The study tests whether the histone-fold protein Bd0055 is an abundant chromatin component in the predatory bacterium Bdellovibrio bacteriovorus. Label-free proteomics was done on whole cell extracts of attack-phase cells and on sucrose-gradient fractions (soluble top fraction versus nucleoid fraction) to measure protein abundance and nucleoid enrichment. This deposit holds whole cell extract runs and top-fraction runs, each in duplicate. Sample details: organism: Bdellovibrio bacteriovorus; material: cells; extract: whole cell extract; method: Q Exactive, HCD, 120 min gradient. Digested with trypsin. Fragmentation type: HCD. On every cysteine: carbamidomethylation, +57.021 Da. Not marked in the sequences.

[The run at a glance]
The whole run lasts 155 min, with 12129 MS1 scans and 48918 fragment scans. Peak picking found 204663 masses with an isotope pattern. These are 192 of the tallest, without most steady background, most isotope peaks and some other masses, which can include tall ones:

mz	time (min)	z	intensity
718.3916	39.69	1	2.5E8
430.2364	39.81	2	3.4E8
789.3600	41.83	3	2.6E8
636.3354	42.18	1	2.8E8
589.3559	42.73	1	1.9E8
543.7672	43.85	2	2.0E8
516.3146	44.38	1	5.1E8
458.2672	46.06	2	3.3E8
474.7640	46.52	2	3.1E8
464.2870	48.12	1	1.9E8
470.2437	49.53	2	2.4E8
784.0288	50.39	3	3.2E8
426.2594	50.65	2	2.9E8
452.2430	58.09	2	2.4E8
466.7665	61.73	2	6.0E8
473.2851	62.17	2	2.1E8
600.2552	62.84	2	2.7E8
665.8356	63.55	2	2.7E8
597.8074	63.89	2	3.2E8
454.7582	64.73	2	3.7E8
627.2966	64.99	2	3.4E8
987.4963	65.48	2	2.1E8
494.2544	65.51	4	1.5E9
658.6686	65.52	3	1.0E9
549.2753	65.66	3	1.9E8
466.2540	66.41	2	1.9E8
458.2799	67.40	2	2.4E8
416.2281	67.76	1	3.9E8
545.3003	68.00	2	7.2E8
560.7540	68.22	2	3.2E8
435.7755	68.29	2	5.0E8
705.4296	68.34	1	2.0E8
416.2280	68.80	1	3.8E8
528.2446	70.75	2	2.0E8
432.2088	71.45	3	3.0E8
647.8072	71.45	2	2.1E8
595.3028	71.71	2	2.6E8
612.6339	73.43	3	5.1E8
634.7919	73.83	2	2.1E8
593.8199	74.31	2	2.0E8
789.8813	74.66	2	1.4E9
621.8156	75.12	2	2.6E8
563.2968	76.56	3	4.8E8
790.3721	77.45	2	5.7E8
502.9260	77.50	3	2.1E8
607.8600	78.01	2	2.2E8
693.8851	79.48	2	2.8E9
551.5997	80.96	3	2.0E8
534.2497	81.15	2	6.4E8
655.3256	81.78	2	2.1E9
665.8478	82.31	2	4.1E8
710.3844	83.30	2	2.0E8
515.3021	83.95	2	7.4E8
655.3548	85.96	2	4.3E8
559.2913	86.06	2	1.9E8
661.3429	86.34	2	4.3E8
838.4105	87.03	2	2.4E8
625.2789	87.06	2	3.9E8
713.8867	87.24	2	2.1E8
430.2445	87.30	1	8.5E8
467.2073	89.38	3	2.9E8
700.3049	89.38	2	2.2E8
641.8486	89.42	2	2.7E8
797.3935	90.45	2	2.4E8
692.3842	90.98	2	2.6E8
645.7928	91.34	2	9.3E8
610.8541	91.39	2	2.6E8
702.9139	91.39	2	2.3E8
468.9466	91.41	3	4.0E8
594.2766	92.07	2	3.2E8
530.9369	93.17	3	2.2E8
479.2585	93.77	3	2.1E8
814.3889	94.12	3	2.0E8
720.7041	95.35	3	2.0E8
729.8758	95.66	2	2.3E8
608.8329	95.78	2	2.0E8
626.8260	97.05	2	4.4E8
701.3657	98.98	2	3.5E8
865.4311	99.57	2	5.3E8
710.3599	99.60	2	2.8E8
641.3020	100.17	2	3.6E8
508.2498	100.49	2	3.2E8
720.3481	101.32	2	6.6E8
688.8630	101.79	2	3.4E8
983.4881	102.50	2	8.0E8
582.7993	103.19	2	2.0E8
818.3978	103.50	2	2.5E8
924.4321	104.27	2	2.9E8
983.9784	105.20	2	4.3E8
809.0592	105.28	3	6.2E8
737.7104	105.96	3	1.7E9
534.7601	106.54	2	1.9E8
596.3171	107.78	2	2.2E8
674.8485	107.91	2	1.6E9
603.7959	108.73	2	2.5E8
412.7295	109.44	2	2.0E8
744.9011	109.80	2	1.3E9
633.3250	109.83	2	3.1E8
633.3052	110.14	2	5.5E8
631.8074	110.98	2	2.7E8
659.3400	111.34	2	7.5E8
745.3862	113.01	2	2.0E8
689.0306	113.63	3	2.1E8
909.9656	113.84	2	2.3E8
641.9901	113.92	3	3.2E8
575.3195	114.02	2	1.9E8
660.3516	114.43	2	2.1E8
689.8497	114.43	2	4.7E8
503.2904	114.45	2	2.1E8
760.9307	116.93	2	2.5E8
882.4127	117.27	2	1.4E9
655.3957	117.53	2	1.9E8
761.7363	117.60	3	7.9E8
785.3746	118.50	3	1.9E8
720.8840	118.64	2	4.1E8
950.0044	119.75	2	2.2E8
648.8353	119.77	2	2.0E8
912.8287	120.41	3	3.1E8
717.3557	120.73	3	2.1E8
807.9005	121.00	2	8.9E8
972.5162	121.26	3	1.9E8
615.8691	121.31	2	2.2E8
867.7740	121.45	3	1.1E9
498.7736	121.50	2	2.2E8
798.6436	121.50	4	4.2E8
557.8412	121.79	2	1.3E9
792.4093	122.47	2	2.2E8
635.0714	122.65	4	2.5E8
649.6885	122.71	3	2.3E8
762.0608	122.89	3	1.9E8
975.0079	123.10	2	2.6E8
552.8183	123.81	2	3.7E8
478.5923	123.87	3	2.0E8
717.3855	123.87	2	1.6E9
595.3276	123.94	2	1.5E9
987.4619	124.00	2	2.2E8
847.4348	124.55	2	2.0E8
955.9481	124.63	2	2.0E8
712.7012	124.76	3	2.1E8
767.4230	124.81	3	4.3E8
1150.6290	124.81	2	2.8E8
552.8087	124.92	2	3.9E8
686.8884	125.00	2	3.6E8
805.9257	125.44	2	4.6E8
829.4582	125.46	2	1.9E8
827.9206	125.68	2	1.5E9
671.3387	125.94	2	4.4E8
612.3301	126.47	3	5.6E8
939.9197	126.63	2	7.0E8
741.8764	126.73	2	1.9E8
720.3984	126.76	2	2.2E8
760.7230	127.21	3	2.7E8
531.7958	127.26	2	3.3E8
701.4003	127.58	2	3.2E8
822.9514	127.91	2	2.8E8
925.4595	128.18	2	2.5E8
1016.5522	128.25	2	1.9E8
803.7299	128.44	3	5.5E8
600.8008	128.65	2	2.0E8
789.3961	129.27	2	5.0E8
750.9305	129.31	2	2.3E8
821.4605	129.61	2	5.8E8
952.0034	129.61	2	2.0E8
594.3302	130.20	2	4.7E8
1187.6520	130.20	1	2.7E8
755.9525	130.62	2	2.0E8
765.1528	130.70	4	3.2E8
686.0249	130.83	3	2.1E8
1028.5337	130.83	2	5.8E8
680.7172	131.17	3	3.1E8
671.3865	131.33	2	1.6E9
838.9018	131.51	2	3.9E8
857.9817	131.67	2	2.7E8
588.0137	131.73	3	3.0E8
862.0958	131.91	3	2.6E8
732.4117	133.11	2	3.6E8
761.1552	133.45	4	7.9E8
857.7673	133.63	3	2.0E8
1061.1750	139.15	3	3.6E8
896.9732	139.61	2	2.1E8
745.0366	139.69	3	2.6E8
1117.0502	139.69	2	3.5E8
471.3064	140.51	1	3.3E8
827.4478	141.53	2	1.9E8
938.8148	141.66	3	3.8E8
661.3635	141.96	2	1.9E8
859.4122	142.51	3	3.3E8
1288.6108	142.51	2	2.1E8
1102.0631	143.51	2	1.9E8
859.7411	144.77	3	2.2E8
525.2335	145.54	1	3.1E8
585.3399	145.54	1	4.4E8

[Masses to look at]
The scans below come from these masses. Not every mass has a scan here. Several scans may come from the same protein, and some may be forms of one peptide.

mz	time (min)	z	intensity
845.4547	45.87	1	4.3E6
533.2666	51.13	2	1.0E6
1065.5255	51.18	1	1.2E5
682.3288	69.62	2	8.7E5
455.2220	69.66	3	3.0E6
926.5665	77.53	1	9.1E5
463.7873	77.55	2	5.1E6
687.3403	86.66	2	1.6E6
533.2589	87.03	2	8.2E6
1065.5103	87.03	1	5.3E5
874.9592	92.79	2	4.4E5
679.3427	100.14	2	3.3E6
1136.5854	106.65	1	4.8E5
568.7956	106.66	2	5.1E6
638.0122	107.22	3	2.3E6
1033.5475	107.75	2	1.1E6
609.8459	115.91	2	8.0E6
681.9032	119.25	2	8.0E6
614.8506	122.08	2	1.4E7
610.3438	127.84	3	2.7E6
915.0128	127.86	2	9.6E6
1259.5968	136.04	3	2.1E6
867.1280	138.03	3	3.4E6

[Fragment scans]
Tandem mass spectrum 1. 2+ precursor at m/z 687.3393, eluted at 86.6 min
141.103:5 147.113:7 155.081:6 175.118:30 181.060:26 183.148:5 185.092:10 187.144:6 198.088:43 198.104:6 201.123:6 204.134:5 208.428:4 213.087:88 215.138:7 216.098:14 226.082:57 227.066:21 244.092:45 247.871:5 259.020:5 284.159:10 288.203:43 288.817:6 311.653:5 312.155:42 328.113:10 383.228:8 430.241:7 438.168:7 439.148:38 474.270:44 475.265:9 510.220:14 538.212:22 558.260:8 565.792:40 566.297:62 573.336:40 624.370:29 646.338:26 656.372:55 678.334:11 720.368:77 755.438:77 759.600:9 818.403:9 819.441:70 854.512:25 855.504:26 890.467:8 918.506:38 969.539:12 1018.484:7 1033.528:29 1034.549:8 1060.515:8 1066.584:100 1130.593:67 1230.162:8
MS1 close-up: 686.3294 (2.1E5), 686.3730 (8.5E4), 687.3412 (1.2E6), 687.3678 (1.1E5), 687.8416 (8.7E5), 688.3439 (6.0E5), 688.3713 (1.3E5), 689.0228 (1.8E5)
Assignment: QDPDVVM(ox)VGEIR
ID confidence: high
Annotated peaks: y1+ = 175.12, y2+ = 288.20, y4+ = 474.27, y5+ = 573.34, y6+ = 720.37, y7+ = 819.44, y8+ = 918.51, y9+ = 1033.53, y10+ = 1130.59, y10++ = 565.79, b2+ = 244.09, y6-CH4SO+ = 656.37, y7-CH4SO+ = 755.44, y8-CH4SO+ = 854.51, y9-CH4SO+ = 969.54, y10-CH4SO+ = 1066.58, b2-H2O+ = 226.08, b2-NH3+ = 227.07, b4-H2O+ = 438.17, b4-NH3+ = 439.15, b5-NH3+ = 538.21, a2+ = 216.10, p-H2O++ = 678.33, internal DP-CO = 185.09, internal DP = 213.09, internal PDV = 312.16, internal DPD = 328.11, internal PDVVM(ox) = 558.26

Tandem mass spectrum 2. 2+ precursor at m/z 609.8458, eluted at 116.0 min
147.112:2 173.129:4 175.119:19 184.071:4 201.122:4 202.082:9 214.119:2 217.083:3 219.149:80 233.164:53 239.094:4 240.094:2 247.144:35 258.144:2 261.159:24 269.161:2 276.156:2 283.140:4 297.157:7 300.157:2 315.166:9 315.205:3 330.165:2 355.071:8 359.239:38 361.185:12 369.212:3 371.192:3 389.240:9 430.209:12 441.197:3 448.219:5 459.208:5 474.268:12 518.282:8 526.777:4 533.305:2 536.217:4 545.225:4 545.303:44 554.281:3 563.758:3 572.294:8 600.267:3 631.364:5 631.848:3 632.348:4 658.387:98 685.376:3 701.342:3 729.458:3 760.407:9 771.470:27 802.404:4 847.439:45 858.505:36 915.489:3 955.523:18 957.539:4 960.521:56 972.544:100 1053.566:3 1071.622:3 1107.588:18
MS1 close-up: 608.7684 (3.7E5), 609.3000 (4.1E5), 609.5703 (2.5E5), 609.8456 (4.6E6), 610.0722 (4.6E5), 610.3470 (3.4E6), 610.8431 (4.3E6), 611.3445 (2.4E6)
Assignment: FVNSILADAIR
ID confidence: high
Annotated peaks: y1+ = 175.12, y3+ = 359.24, y4+ = 474.27, y5+ = 545.30, y6+ = 658.39, y7+ = 771.47, y8+ = 858.51, y9+ = 972.54, y10+ = 1071.62, b2+ = 247.14, b3+ = 361.19, b4+ = 448.22, y9-NH3+ = 955.52, b4-H2O+ = 430.21, a2+ = 219.15, internal SI-CO = 173.13, internal NS-H2O = 184.07, internal SI = 201.12, internal NS = 202.08, internal VN = 214.12, internal NSI-H2O = 297.16, internal LAD = 300.16, internal NSI = 315.17, internal LADA = 371.19
Further peaks fit a co-eluting peptide: IFISELELEK [z=2] - y1+ = 147.11, b2+ = 261.16, y2+ = 276.16, y3+ = 389.24, y4+ = 518.28, y5+ = 631.36, y6+ = 760.41, y7+ = 847.44, y8+ = 960.52, y9+ = 1107.59

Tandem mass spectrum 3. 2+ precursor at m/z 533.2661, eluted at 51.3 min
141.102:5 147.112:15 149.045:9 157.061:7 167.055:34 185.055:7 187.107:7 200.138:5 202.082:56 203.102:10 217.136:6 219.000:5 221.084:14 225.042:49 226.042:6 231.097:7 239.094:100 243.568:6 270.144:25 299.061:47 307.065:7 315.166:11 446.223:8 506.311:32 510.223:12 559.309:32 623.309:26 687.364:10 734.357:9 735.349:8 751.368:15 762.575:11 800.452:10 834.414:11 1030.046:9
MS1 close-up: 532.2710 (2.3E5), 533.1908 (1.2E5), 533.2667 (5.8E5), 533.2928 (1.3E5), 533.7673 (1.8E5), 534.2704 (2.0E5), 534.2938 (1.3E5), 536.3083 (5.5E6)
Assignment: SNLQLDM(ox)TK
ID confidence: high
Annotated peaks: y1+ = 147.11, y4+ = 510.22, y5+ = 623.31, y6+ = 751.37, b2+ = 202.08, b3+ = 315.17, y4-CH4SO+ = 446.22, y5-CH4SO+ = 559.31, y6-CH4SO+ = 687.36, y7-CH4SO+ = 800.45, b2-NH3+ = 185.06

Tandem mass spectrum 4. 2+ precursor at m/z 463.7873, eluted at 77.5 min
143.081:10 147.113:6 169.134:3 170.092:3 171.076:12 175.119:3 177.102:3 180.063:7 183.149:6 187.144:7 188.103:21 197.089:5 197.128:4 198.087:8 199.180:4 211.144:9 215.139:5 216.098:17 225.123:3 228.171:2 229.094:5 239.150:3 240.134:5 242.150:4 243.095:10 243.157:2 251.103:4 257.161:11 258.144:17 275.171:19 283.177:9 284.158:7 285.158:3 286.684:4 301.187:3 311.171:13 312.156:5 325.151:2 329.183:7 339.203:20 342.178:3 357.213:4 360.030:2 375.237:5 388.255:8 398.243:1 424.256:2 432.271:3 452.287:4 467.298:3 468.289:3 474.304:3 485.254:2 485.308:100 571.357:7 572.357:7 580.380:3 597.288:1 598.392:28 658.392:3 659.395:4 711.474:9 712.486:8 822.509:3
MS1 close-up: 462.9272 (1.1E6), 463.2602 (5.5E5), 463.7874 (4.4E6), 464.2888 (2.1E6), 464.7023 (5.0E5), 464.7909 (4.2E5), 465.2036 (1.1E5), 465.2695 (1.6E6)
Assignment: NTLIPLQK
ID confidence: high
Annotated peaks: y1+ = 147.11, y2+ = 275.17, y3+ = 388.26, y4+ = 485.31, y4++ = 243.16, y5+ = 598.39, y6+ = 711.47, b2+ = 216.10, b3+ = 329.18, y2-H2O+ = 257.16, y2-NH3+ = 258.14, y4-H2O+ = 467.30, b2-H2O+ = 198.09, b3-H2O+ = 311.17, b3-NH3+ = 312.16, b4-H2O+ = 424.26, a2+ = 188.10, a3+ = 301.19, internal IP-CO = 183.15, internal TL-CO = 187.14, internal TL-H2O = 197.13, internal IP = 211.14, internal TL = 215.14, internal LQ = 242.15, internal PLQ = 339.20, internal IPLQ = 452.29

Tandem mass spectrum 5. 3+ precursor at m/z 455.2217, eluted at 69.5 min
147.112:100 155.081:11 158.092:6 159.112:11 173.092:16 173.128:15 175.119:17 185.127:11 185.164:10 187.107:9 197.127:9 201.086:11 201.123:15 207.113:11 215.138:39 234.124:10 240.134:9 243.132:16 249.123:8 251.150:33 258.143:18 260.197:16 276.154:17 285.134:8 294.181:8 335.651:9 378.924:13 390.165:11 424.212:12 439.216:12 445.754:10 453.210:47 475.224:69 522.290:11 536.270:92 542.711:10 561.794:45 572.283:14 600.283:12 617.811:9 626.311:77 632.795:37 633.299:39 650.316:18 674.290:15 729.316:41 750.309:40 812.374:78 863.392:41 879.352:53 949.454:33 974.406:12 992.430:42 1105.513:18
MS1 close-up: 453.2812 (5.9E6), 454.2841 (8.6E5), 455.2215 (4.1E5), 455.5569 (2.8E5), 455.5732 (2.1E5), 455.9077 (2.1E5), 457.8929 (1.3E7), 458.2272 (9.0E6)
Assignment: VSDIHFEPYEK
ID confidence: high
Annotated peaks: y1+ = 147.11, y2+ = 276.15, y3+ = 439.22, y4+ = 536.27, y6+ = 812.37, y7++ = 475.22, y10++ = 632.80, b2+ = 187.11, y2-H2O+ = 258.14, a2+ = 159.11, internal EPY = 390.17, internal SDIH = 453.21, y10++ isotope = 633.30

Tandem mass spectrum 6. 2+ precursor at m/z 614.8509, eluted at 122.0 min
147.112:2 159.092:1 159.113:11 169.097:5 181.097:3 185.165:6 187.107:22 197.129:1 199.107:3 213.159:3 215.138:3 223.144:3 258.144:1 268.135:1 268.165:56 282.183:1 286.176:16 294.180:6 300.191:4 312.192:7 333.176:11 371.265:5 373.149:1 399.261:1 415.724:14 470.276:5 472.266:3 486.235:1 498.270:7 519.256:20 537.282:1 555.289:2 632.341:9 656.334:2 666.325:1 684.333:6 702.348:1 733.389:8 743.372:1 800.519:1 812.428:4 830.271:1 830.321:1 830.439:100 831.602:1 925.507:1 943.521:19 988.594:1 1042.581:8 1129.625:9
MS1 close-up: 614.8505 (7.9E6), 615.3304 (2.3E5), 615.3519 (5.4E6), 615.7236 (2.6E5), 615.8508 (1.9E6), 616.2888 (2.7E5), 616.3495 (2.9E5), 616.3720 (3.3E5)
Assignment: VSVLPTLWGEK
ID confidence: high
Annotated peaks: y1+ = 147.11, y3+ = 333.18, y4+ = 519.26, y5+ = 632.34, y6+ = 733.39, y7+ = 830.44, y7++ = 415.72, y8+ = 943.52, y8++ = 472.27, y10+ = 1129.63, b2+ = 187.11, b3+ = 286.18, b4+ = 399.26, y2-H2O+ = 258.14, y7-H2O+ = 812.43, y8-H2O+ = 925.51, b2-H2O+ = 169.10, b3-H2O+ = 268.17, a2+ = 159.11, a4+ = 371.27, internal PT-H2O = 181.10, internal VL-CO = 185.17, internal TL-H2O = 197.13, internal PT = 199.11, internal VL = 213.16, internal TL = 215.14, internal SVL-H2O = 282.18, internal LPT-H2O = 294.18, internal SVL = 300.19, internal LPT = 312.19, internal WGE = 373.15, internal LWGE = 486.24, internal PTLW = 498.27, internal PTLWG = 555.29, internal PTLWGE = 684.33, immonium W = 159.09

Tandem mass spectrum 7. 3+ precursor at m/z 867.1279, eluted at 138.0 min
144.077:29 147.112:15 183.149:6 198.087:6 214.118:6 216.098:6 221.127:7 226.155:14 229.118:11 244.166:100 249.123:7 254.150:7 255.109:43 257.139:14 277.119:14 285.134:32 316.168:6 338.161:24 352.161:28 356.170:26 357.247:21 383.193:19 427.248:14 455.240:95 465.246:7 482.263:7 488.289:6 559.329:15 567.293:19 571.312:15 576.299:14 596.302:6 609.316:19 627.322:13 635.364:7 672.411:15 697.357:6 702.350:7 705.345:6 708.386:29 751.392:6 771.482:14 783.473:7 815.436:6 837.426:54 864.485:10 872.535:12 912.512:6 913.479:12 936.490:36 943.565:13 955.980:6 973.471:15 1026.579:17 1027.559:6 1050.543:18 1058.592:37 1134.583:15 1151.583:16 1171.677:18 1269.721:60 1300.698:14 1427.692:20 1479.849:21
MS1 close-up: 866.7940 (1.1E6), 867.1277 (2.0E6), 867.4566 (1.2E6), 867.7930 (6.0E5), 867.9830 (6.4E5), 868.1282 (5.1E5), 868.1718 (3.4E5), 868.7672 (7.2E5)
Assignment: HFAVPGVEVNTFEIDATVIAMIPK as its M+1 isotope
ID confidence: high
Annotated peaks: y1+ = 147.11, y2+ = 244.17, y3+ = 357.25, y4+ = 488.29, y5+ = 559.33, y6+ = 672.41, y7+ = 771.48, y8+ = 872.54, y9+ = 943.57, y10+ = 1058.59, y11+ = 1171.68, y12+ = 1300.70, b2+ = 285.13, b3+ = 356.17, b4+ = 455.24, b6+ = 609.32, b7+ = 708.39, b8+ = 837.43, b9+ = 936.49, b10+ = 1050.54, b11+ = 1151.58, b11++ = 576.30, b13+ = 1427.69, y2-H2O+ = 226.16, b3-H2O+ = 338.16, b11-H2O++ = 567.29, b13-H2O++ = 705.35, a2+ = 257.14, a4+ = 427.25, internal NT-H2O = 198.09, internal VN = 214.12, internal NT = 216.10, internal TF-CO = 221.13, internal VE = 229.12, internal TF = 249.12, internal VPG = 254.15, internal FE = 277.12, internal IAM = 316.17, internal PGVE = 383.19, internal PGVEV = 482.26, internal PGVEVN = 596.30

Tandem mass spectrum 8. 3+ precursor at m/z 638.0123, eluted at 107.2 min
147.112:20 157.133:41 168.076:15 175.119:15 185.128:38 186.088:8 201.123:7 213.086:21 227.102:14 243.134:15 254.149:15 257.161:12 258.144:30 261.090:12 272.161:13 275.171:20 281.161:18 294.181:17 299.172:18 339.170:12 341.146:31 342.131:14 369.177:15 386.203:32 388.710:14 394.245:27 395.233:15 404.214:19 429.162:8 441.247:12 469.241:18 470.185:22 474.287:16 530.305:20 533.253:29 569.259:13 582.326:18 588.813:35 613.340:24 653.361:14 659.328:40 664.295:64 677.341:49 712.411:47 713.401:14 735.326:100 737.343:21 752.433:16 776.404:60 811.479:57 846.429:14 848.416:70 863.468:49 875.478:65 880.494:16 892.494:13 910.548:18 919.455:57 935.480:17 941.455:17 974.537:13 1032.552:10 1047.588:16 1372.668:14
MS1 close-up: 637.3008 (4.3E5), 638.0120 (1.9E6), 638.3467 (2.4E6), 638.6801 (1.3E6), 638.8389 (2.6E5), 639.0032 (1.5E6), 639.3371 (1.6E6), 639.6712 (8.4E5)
Assignment: QGLLKPDQLALAMEEQK
ID confidence: high
Annotated peaks: y1+ = 147.11, y2+ = 275.17, y3+ = 404.21, y4+ = 533.25, y5+ = 664.30, y6+ = 735.33, y7+ = 848.42, y8+ = 919.46, y9+ = 1032.55, y12+ = 1372.67, y16++ = 892.49, b2+ = 186.09, b3+ = 299.17, b7+ = 752.43, b8+ = 880.49, y2-H2O+ = 257.16, y2-NH3+ = 258.14, y3-H2O+ = 386.20, b2-H2O+ = 168.08, b3-H2O+ = 281.16, b4-H2O+ = 394.25, b4-NH3+ = 395.23, b8-NH3+ = 863.47, b10-NH3+ = 1047.59, internal PD = 213.09, internal ME = 261.09, internal PDQ = 341.15, internal KPDQ = 469.24
Further peaks fit a co-eluting peptide: IASLSPEDQVVVM(ox)QNLR [z=3] - y1+ = 175.12, b2+ = 185.13, b3+ = 272.16, y4+ = 530.31, y5+ = 677.34, y6+ = 776.40, y7+ = 875.48, b9+ = 941.46

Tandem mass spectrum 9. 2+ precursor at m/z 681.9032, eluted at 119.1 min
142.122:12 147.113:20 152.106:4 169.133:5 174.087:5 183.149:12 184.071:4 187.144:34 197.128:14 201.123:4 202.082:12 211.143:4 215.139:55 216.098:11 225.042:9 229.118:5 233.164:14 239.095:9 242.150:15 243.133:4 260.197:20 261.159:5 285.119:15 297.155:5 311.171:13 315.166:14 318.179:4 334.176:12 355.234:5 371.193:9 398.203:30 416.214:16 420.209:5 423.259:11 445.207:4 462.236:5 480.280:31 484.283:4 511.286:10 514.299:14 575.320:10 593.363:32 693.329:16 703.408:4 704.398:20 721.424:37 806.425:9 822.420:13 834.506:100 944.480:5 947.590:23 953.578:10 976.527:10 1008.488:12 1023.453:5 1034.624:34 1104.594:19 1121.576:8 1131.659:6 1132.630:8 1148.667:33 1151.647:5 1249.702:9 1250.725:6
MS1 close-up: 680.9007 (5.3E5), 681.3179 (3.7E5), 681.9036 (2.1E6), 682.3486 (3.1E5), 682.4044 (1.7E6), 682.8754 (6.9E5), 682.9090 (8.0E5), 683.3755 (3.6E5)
Assignment: LTNSIIQLGYLK
ID confidence: high
Annotated peaks: y1+ = 147.11, y2+ = 260.20, y3+ = 423.26, y4+ = 480.28, y5+ = 593.36, y6+ = 721.42, y7+ = 834.51, y8+ = 947.59, y9+ = 1034.62, y10+ = 1148.67, y11+ = 1249.70, b2+ = 215.14, b4+ = 416.21, y6-NH3+ = 704.40, b2-H2O+ = 197.13, b3-H2O+ = 311.17, b4-H2O+ = 398.20, b5-H2O+ = 511.29, a2+ = 187.14, internal NS-CO = 174.09, internal NS-H2O = 184.07, internal SI = 201.12, internal NS = 202.08, internal TN = 216.10, internal IQ = 242.15, internal NSI-H2O = 297.16, internal NSI = 315.17, internal LGY = 334.18, internal IIQ = 355.23, internal QLGY = 462.24

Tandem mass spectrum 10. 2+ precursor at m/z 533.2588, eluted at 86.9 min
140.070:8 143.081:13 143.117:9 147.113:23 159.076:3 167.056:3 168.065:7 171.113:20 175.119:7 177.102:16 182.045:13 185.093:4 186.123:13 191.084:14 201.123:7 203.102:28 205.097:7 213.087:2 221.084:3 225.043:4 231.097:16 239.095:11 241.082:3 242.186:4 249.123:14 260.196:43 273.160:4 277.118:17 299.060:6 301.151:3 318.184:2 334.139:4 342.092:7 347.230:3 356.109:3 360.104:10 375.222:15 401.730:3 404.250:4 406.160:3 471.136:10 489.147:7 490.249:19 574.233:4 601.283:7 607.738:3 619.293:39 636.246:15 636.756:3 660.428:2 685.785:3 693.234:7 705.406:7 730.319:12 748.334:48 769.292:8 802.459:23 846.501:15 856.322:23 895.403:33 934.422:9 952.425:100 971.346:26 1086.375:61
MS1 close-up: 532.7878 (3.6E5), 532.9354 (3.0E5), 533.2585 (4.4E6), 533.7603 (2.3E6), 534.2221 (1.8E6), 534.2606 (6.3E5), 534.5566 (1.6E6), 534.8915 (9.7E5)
Assignment: LGFEEDDLK
ID confidence: high
Annotated peaks: y1+ = 147.11, y2+ = 260.20, y3+ = 375.22, y4+ = 490.25, y5+ = 619.29, y6+ = 748.33, y7+ = 895.40, y8+ = 952.43, b2+ = 171.11, b3+ = 318.18, y2-H2O+ = 242.19, y5-H2O+ = 601.28, y6-H2O+ = 730.32, y8-H2O+ = 934.42, a2+ = 143.12, internal GF-CO = 177.10, internal GF = 205.10, internal FE-CO = 249.12, internal FE = 277.12, internal GFE = 334.14, internal EDD-H2O = 342.09, internal EDD = 360.10, internal FEE = 406.16, internal EEDD = 489.15

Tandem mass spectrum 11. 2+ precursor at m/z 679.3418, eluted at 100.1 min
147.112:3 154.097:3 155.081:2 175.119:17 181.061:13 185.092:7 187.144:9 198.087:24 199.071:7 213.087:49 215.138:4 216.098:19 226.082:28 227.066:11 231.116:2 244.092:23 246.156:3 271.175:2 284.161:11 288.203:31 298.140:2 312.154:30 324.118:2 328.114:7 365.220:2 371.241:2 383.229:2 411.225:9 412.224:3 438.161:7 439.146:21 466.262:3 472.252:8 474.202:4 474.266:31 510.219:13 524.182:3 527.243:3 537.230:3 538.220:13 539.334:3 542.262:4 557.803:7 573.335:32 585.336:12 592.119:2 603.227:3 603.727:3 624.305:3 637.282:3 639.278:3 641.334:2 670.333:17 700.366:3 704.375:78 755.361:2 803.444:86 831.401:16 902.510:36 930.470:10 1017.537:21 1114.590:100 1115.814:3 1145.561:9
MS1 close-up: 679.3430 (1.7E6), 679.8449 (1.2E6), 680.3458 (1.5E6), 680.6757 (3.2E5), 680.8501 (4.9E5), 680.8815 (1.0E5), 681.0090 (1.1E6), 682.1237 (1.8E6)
Against scan 1, this peptide measures about 15.99 Da lighter. Shared peaks include scan 1's b2+, y1+, y2+, y4+ and y5+. Shifted by that mass: that scan's y6+ to 704.38, y7+ to 803.44, y8+ to 902.51, y9+ to 1017.54, y10+ to 1114.59.
Assignment: QDPDVVMVGEIR
ID confidence: high
Annotated peaks: y1+ = 175.12, y2+ = 288.20, y4+ = 474.27, y5+ = 573.34, y6+ = 704.38, y7+ = 803.44, y8+ = 902.51, y9+ = 1017.54, y10+ = 1114.59, y10++ = 557.80, b2+ = 244.09, y2-NH3+ = 271.18, b2-H2O+ = 226.08, b2-NH3+ = 227.07, b3-NH3+ = 324.12, b4-H2O+ = 438.16, b4-NH3+ = 439.15, b5-H2O+ = 537.23, b6-NH3+ = 637.28, a2+ = 216.10, p-H2O++ = 670.33, internal DP-CO = 185.09, internal DP = 213.09, internal VM = 231.12, internal PDV = 312.15, internal DPD = 328.11, internal PDVV = 411.23, internal PDVVM = 542.26, internal PDVVMV = 641.33

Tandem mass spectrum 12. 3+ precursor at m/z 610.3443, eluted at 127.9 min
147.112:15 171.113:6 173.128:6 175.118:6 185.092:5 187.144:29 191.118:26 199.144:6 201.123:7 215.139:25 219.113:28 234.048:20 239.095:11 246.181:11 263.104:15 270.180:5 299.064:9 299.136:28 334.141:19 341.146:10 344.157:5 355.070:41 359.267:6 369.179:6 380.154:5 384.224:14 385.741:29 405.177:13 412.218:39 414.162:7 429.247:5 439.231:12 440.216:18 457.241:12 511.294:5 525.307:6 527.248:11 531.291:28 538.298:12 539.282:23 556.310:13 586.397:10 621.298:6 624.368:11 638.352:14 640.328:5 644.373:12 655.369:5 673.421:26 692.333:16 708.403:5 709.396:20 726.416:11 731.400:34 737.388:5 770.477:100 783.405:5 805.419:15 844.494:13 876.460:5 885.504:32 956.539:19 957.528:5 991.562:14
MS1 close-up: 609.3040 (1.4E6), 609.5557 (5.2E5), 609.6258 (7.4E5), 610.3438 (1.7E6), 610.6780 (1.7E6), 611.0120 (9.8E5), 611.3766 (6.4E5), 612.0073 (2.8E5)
Assignment: AGNTLVVAFADPSNIIVK
ID confidence: high
Annotated peaks: y1+ = 147.11, y2+ = 246.18, y3+ = 359.27, y5+ = 586.40, y6+ = 673.42, y7+ = 770.48, y7++ = 385.74, y8+ = 885.50, y9+ = 956.54, b4+ = 344.16, b5+ = 457.24, b6+ = 556.31, b7+ = 655.37, b8+ = 726.42, b5-H2O+ = 439.23, b5-NH3+ = 440.22, b6-H2O+ = 538.30, b6-NH3+ = 539.28, b7-NH3+ = 638.35, b8-H2O+ = 708.40, b8-NH3+ = 709.40, a5+ = 429.25, internal VA = 171.11, internal PS = 185.09, internal TL-CO = 187.14, internal AF-CO = 191.12, internal VV = 199.14, internal TL = 215.14, internal AF = 219.11, internal VVA = 270.18, internal PSN = 299.14, internal FAD = 334.14, internal AFAD = 405.18, internal PSNI = 412.22, internal DPSN = 414.16, internal PSNII = 525.31, internal PSNIIV = 624.37

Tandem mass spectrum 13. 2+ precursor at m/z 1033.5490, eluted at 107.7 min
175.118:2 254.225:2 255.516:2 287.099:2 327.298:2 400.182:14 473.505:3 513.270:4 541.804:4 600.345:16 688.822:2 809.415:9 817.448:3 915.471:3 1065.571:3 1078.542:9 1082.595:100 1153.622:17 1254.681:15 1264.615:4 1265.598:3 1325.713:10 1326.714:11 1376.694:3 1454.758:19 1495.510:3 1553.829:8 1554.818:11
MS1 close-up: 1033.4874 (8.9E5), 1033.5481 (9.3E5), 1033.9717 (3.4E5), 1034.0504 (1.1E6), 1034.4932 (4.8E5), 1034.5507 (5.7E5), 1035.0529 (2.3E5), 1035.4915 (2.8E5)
Assignment: IDGNLVEATAPPAGTAAAIASR
ID confidence: fairly high
Annotated peaks: y1+ = 175.12, y9+ = 817.45, y12+ = 1082.60, y12++ = 541.80, y13+ = 1153.62, y14+ = 1254.68, y15+ = 1325.71, y16+ = 1454.76, y17+ = 1553.83, b4+ = 400.18, b5+ = 513.27, y12-NH3+ = 1065.57, internal DGN = 287.10, y15+ isotope = 1326.71

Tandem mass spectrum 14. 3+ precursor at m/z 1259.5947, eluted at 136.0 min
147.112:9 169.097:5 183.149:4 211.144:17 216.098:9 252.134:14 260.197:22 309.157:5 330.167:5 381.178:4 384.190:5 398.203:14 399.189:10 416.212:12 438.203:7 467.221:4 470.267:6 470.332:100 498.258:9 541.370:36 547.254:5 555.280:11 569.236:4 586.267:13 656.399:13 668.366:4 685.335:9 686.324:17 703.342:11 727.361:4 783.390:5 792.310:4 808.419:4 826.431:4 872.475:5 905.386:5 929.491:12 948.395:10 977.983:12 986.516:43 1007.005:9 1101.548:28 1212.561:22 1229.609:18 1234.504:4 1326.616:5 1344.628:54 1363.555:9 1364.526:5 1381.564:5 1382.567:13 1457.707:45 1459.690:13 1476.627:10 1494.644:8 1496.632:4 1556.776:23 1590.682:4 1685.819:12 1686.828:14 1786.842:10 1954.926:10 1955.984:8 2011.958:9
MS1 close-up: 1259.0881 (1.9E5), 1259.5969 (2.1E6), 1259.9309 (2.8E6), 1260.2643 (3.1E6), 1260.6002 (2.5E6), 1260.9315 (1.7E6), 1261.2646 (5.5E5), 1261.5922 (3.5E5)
Assignment: SLNTMGVGDEDDFILSAGPATEVIDQDGGSEDAPIIK
ID confidence: high
Annotated peaks: y1+ = 147.11, y2+ = 260.20, y4+ = 470.33, y5+ = 541.37, y6+ = 656.40, y8+ = 872.48, y9+ = 929.49, y10+ = 986.52, y11+ = 1101.55, y12+ = 1229.61, y13+ = 1344.63, y14+ = 1457.71, y15+ = 1556.78, y16+ = 1685.82, y17+ = 1786.84, y19++ = 977.98, y20+ = 2011.96, b4+ = 416.21, b5+ = 547.25, b7+ = 703.34, b12+ = 1234.50, b13+ = 1381.56, b14+ = 1494.64, y12-NH3+ = 1212.56, y13-H2O+ = 1326.62, b4-H2O+ = 398.20, b4-NH3+ = 399.19, b6-H2O+ = 586.27, b7-H2O+ = 685.34, b7-NH3+ = 686.32, b13-H2O+ = 1363.56, b13-NH3+ = 1364.53, b14-H2O+ = 1476.63, b15-NH3+ = 1590.68, internal PA = 169.10, internal PI-CO = 183.15, internal PI = 211.14, internal NT = 216.10, internal TEV = 330.17, internal PATEV = 498.26, y16+ isotope = 1686.83

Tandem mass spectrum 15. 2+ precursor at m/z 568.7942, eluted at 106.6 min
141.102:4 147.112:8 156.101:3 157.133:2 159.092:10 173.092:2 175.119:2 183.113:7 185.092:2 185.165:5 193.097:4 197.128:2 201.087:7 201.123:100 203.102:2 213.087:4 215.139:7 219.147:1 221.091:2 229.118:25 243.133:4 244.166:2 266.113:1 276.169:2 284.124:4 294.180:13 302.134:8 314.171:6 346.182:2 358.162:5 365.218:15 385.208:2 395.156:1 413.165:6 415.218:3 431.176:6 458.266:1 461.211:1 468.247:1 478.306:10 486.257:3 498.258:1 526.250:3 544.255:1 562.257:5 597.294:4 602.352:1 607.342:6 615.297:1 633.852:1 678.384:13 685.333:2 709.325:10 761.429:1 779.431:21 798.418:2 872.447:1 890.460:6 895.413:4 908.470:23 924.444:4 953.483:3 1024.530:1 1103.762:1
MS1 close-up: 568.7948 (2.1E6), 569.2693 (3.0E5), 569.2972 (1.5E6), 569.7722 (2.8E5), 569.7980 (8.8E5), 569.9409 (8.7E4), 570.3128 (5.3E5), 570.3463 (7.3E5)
Assignment: DLETAEIAFK
ID confidence: high
Annotated peaks: y1+ = 147.11, y2+ = 294.18, y3+ = 365.22, y4+ = 478.31, y5+ = 607.34, y6+ = 678.38, y7+ = 779.43, y8+ = 908.47, b2+ = 229.12, b3+ = 358.16, y2-H2O+ = 276.17, y8-H2O+ = 890.46, a2+ = 201.12, internal TA = 173.09, internal AE = 201.09, internal LE-CO = 215.14, internal LE = 243.13, internal ETA-H2O = 284.12, internal ETA = 302.13, internal AEI = 314.17, internal AEIA = 385.21, internal LETA = 415.22, internal ETAE = 431.18

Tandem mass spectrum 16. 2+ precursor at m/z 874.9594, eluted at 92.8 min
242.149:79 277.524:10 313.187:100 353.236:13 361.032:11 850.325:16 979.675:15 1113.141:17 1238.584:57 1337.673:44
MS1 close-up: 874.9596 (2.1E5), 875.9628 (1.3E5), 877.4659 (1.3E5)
Assignment: IQAVVGTESAIM(ox)SGIEK
ID confidence: fairly high
Annotated peaks: y12+ = 1238.58, y13+ = 1337.67, b2+ = 242.15, b3+ = 313.19

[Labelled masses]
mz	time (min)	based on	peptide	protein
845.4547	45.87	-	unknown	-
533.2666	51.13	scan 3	SNLQLDM(ox)TK	pilB
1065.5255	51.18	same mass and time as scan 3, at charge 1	SNLQLDM(ox)TK	pilB
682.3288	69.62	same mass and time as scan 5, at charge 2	VSDIHFEPYEK	pilB
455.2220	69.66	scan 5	VSDIHFEPYEK	pilB
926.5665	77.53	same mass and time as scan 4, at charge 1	NTLIPLQK	pilB
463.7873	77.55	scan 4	NTLIPLQK	pilB
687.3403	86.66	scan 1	QDPDVVM(ox)VGEIR	pilB
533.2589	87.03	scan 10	LGFEEDDLK	pilB
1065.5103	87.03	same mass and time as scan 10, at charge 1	LGFEEDDLK	pilB
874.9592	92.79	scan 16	IQAVVGTESAIM(ox)SGIEK	pilB
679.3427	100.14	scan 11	QDPDVVMVGEIR	pilB
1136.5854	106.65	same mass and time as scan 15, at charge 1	DLETAEIAFK	pilB
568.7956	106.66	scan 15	DLETAEIAFK	pilB
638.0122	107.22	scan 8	QGLLKPDQLALAMEEQK	pilB
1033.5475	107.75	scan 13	IDGNLVEATAPPAGTAAAIASR	pilB
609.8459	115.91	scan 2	FVNSILADAIR	pilB
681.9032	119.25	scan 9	LTNSIIQLGYLK	pilB
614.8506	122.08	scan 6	VSVLPTLWGEK	pilB
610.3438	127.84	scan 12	AGNTLVVAFADPSNIIVK	pilB
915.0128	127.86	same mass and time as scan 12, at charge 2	AGNTLVVAFADPSNIIVK	pilB
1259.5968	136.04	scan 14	SLNTMGVGDEDDFILSAGPATEVIDQDGGSEDAPIIK	pilB
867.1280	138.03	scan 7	HFAVPGVEVNTFEIDATVIAMIPK as its M+1 isotope	pilB

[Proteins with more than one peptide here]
- Scans 1, 2, 3, 4, 5, 6, 7, 8, 9, 10, 11, 12, 13, 14, 15 and 16: 15 peptides of Type IV pilus biogenesis protein PilB (pilB, Q6MMW4). These scans cover residues 13-29, 35-46, 57-80, 86-111, 122-138, 148-195, 198-208, 216-237, 270-280, 289-306 and 384-405 of its 566 residues.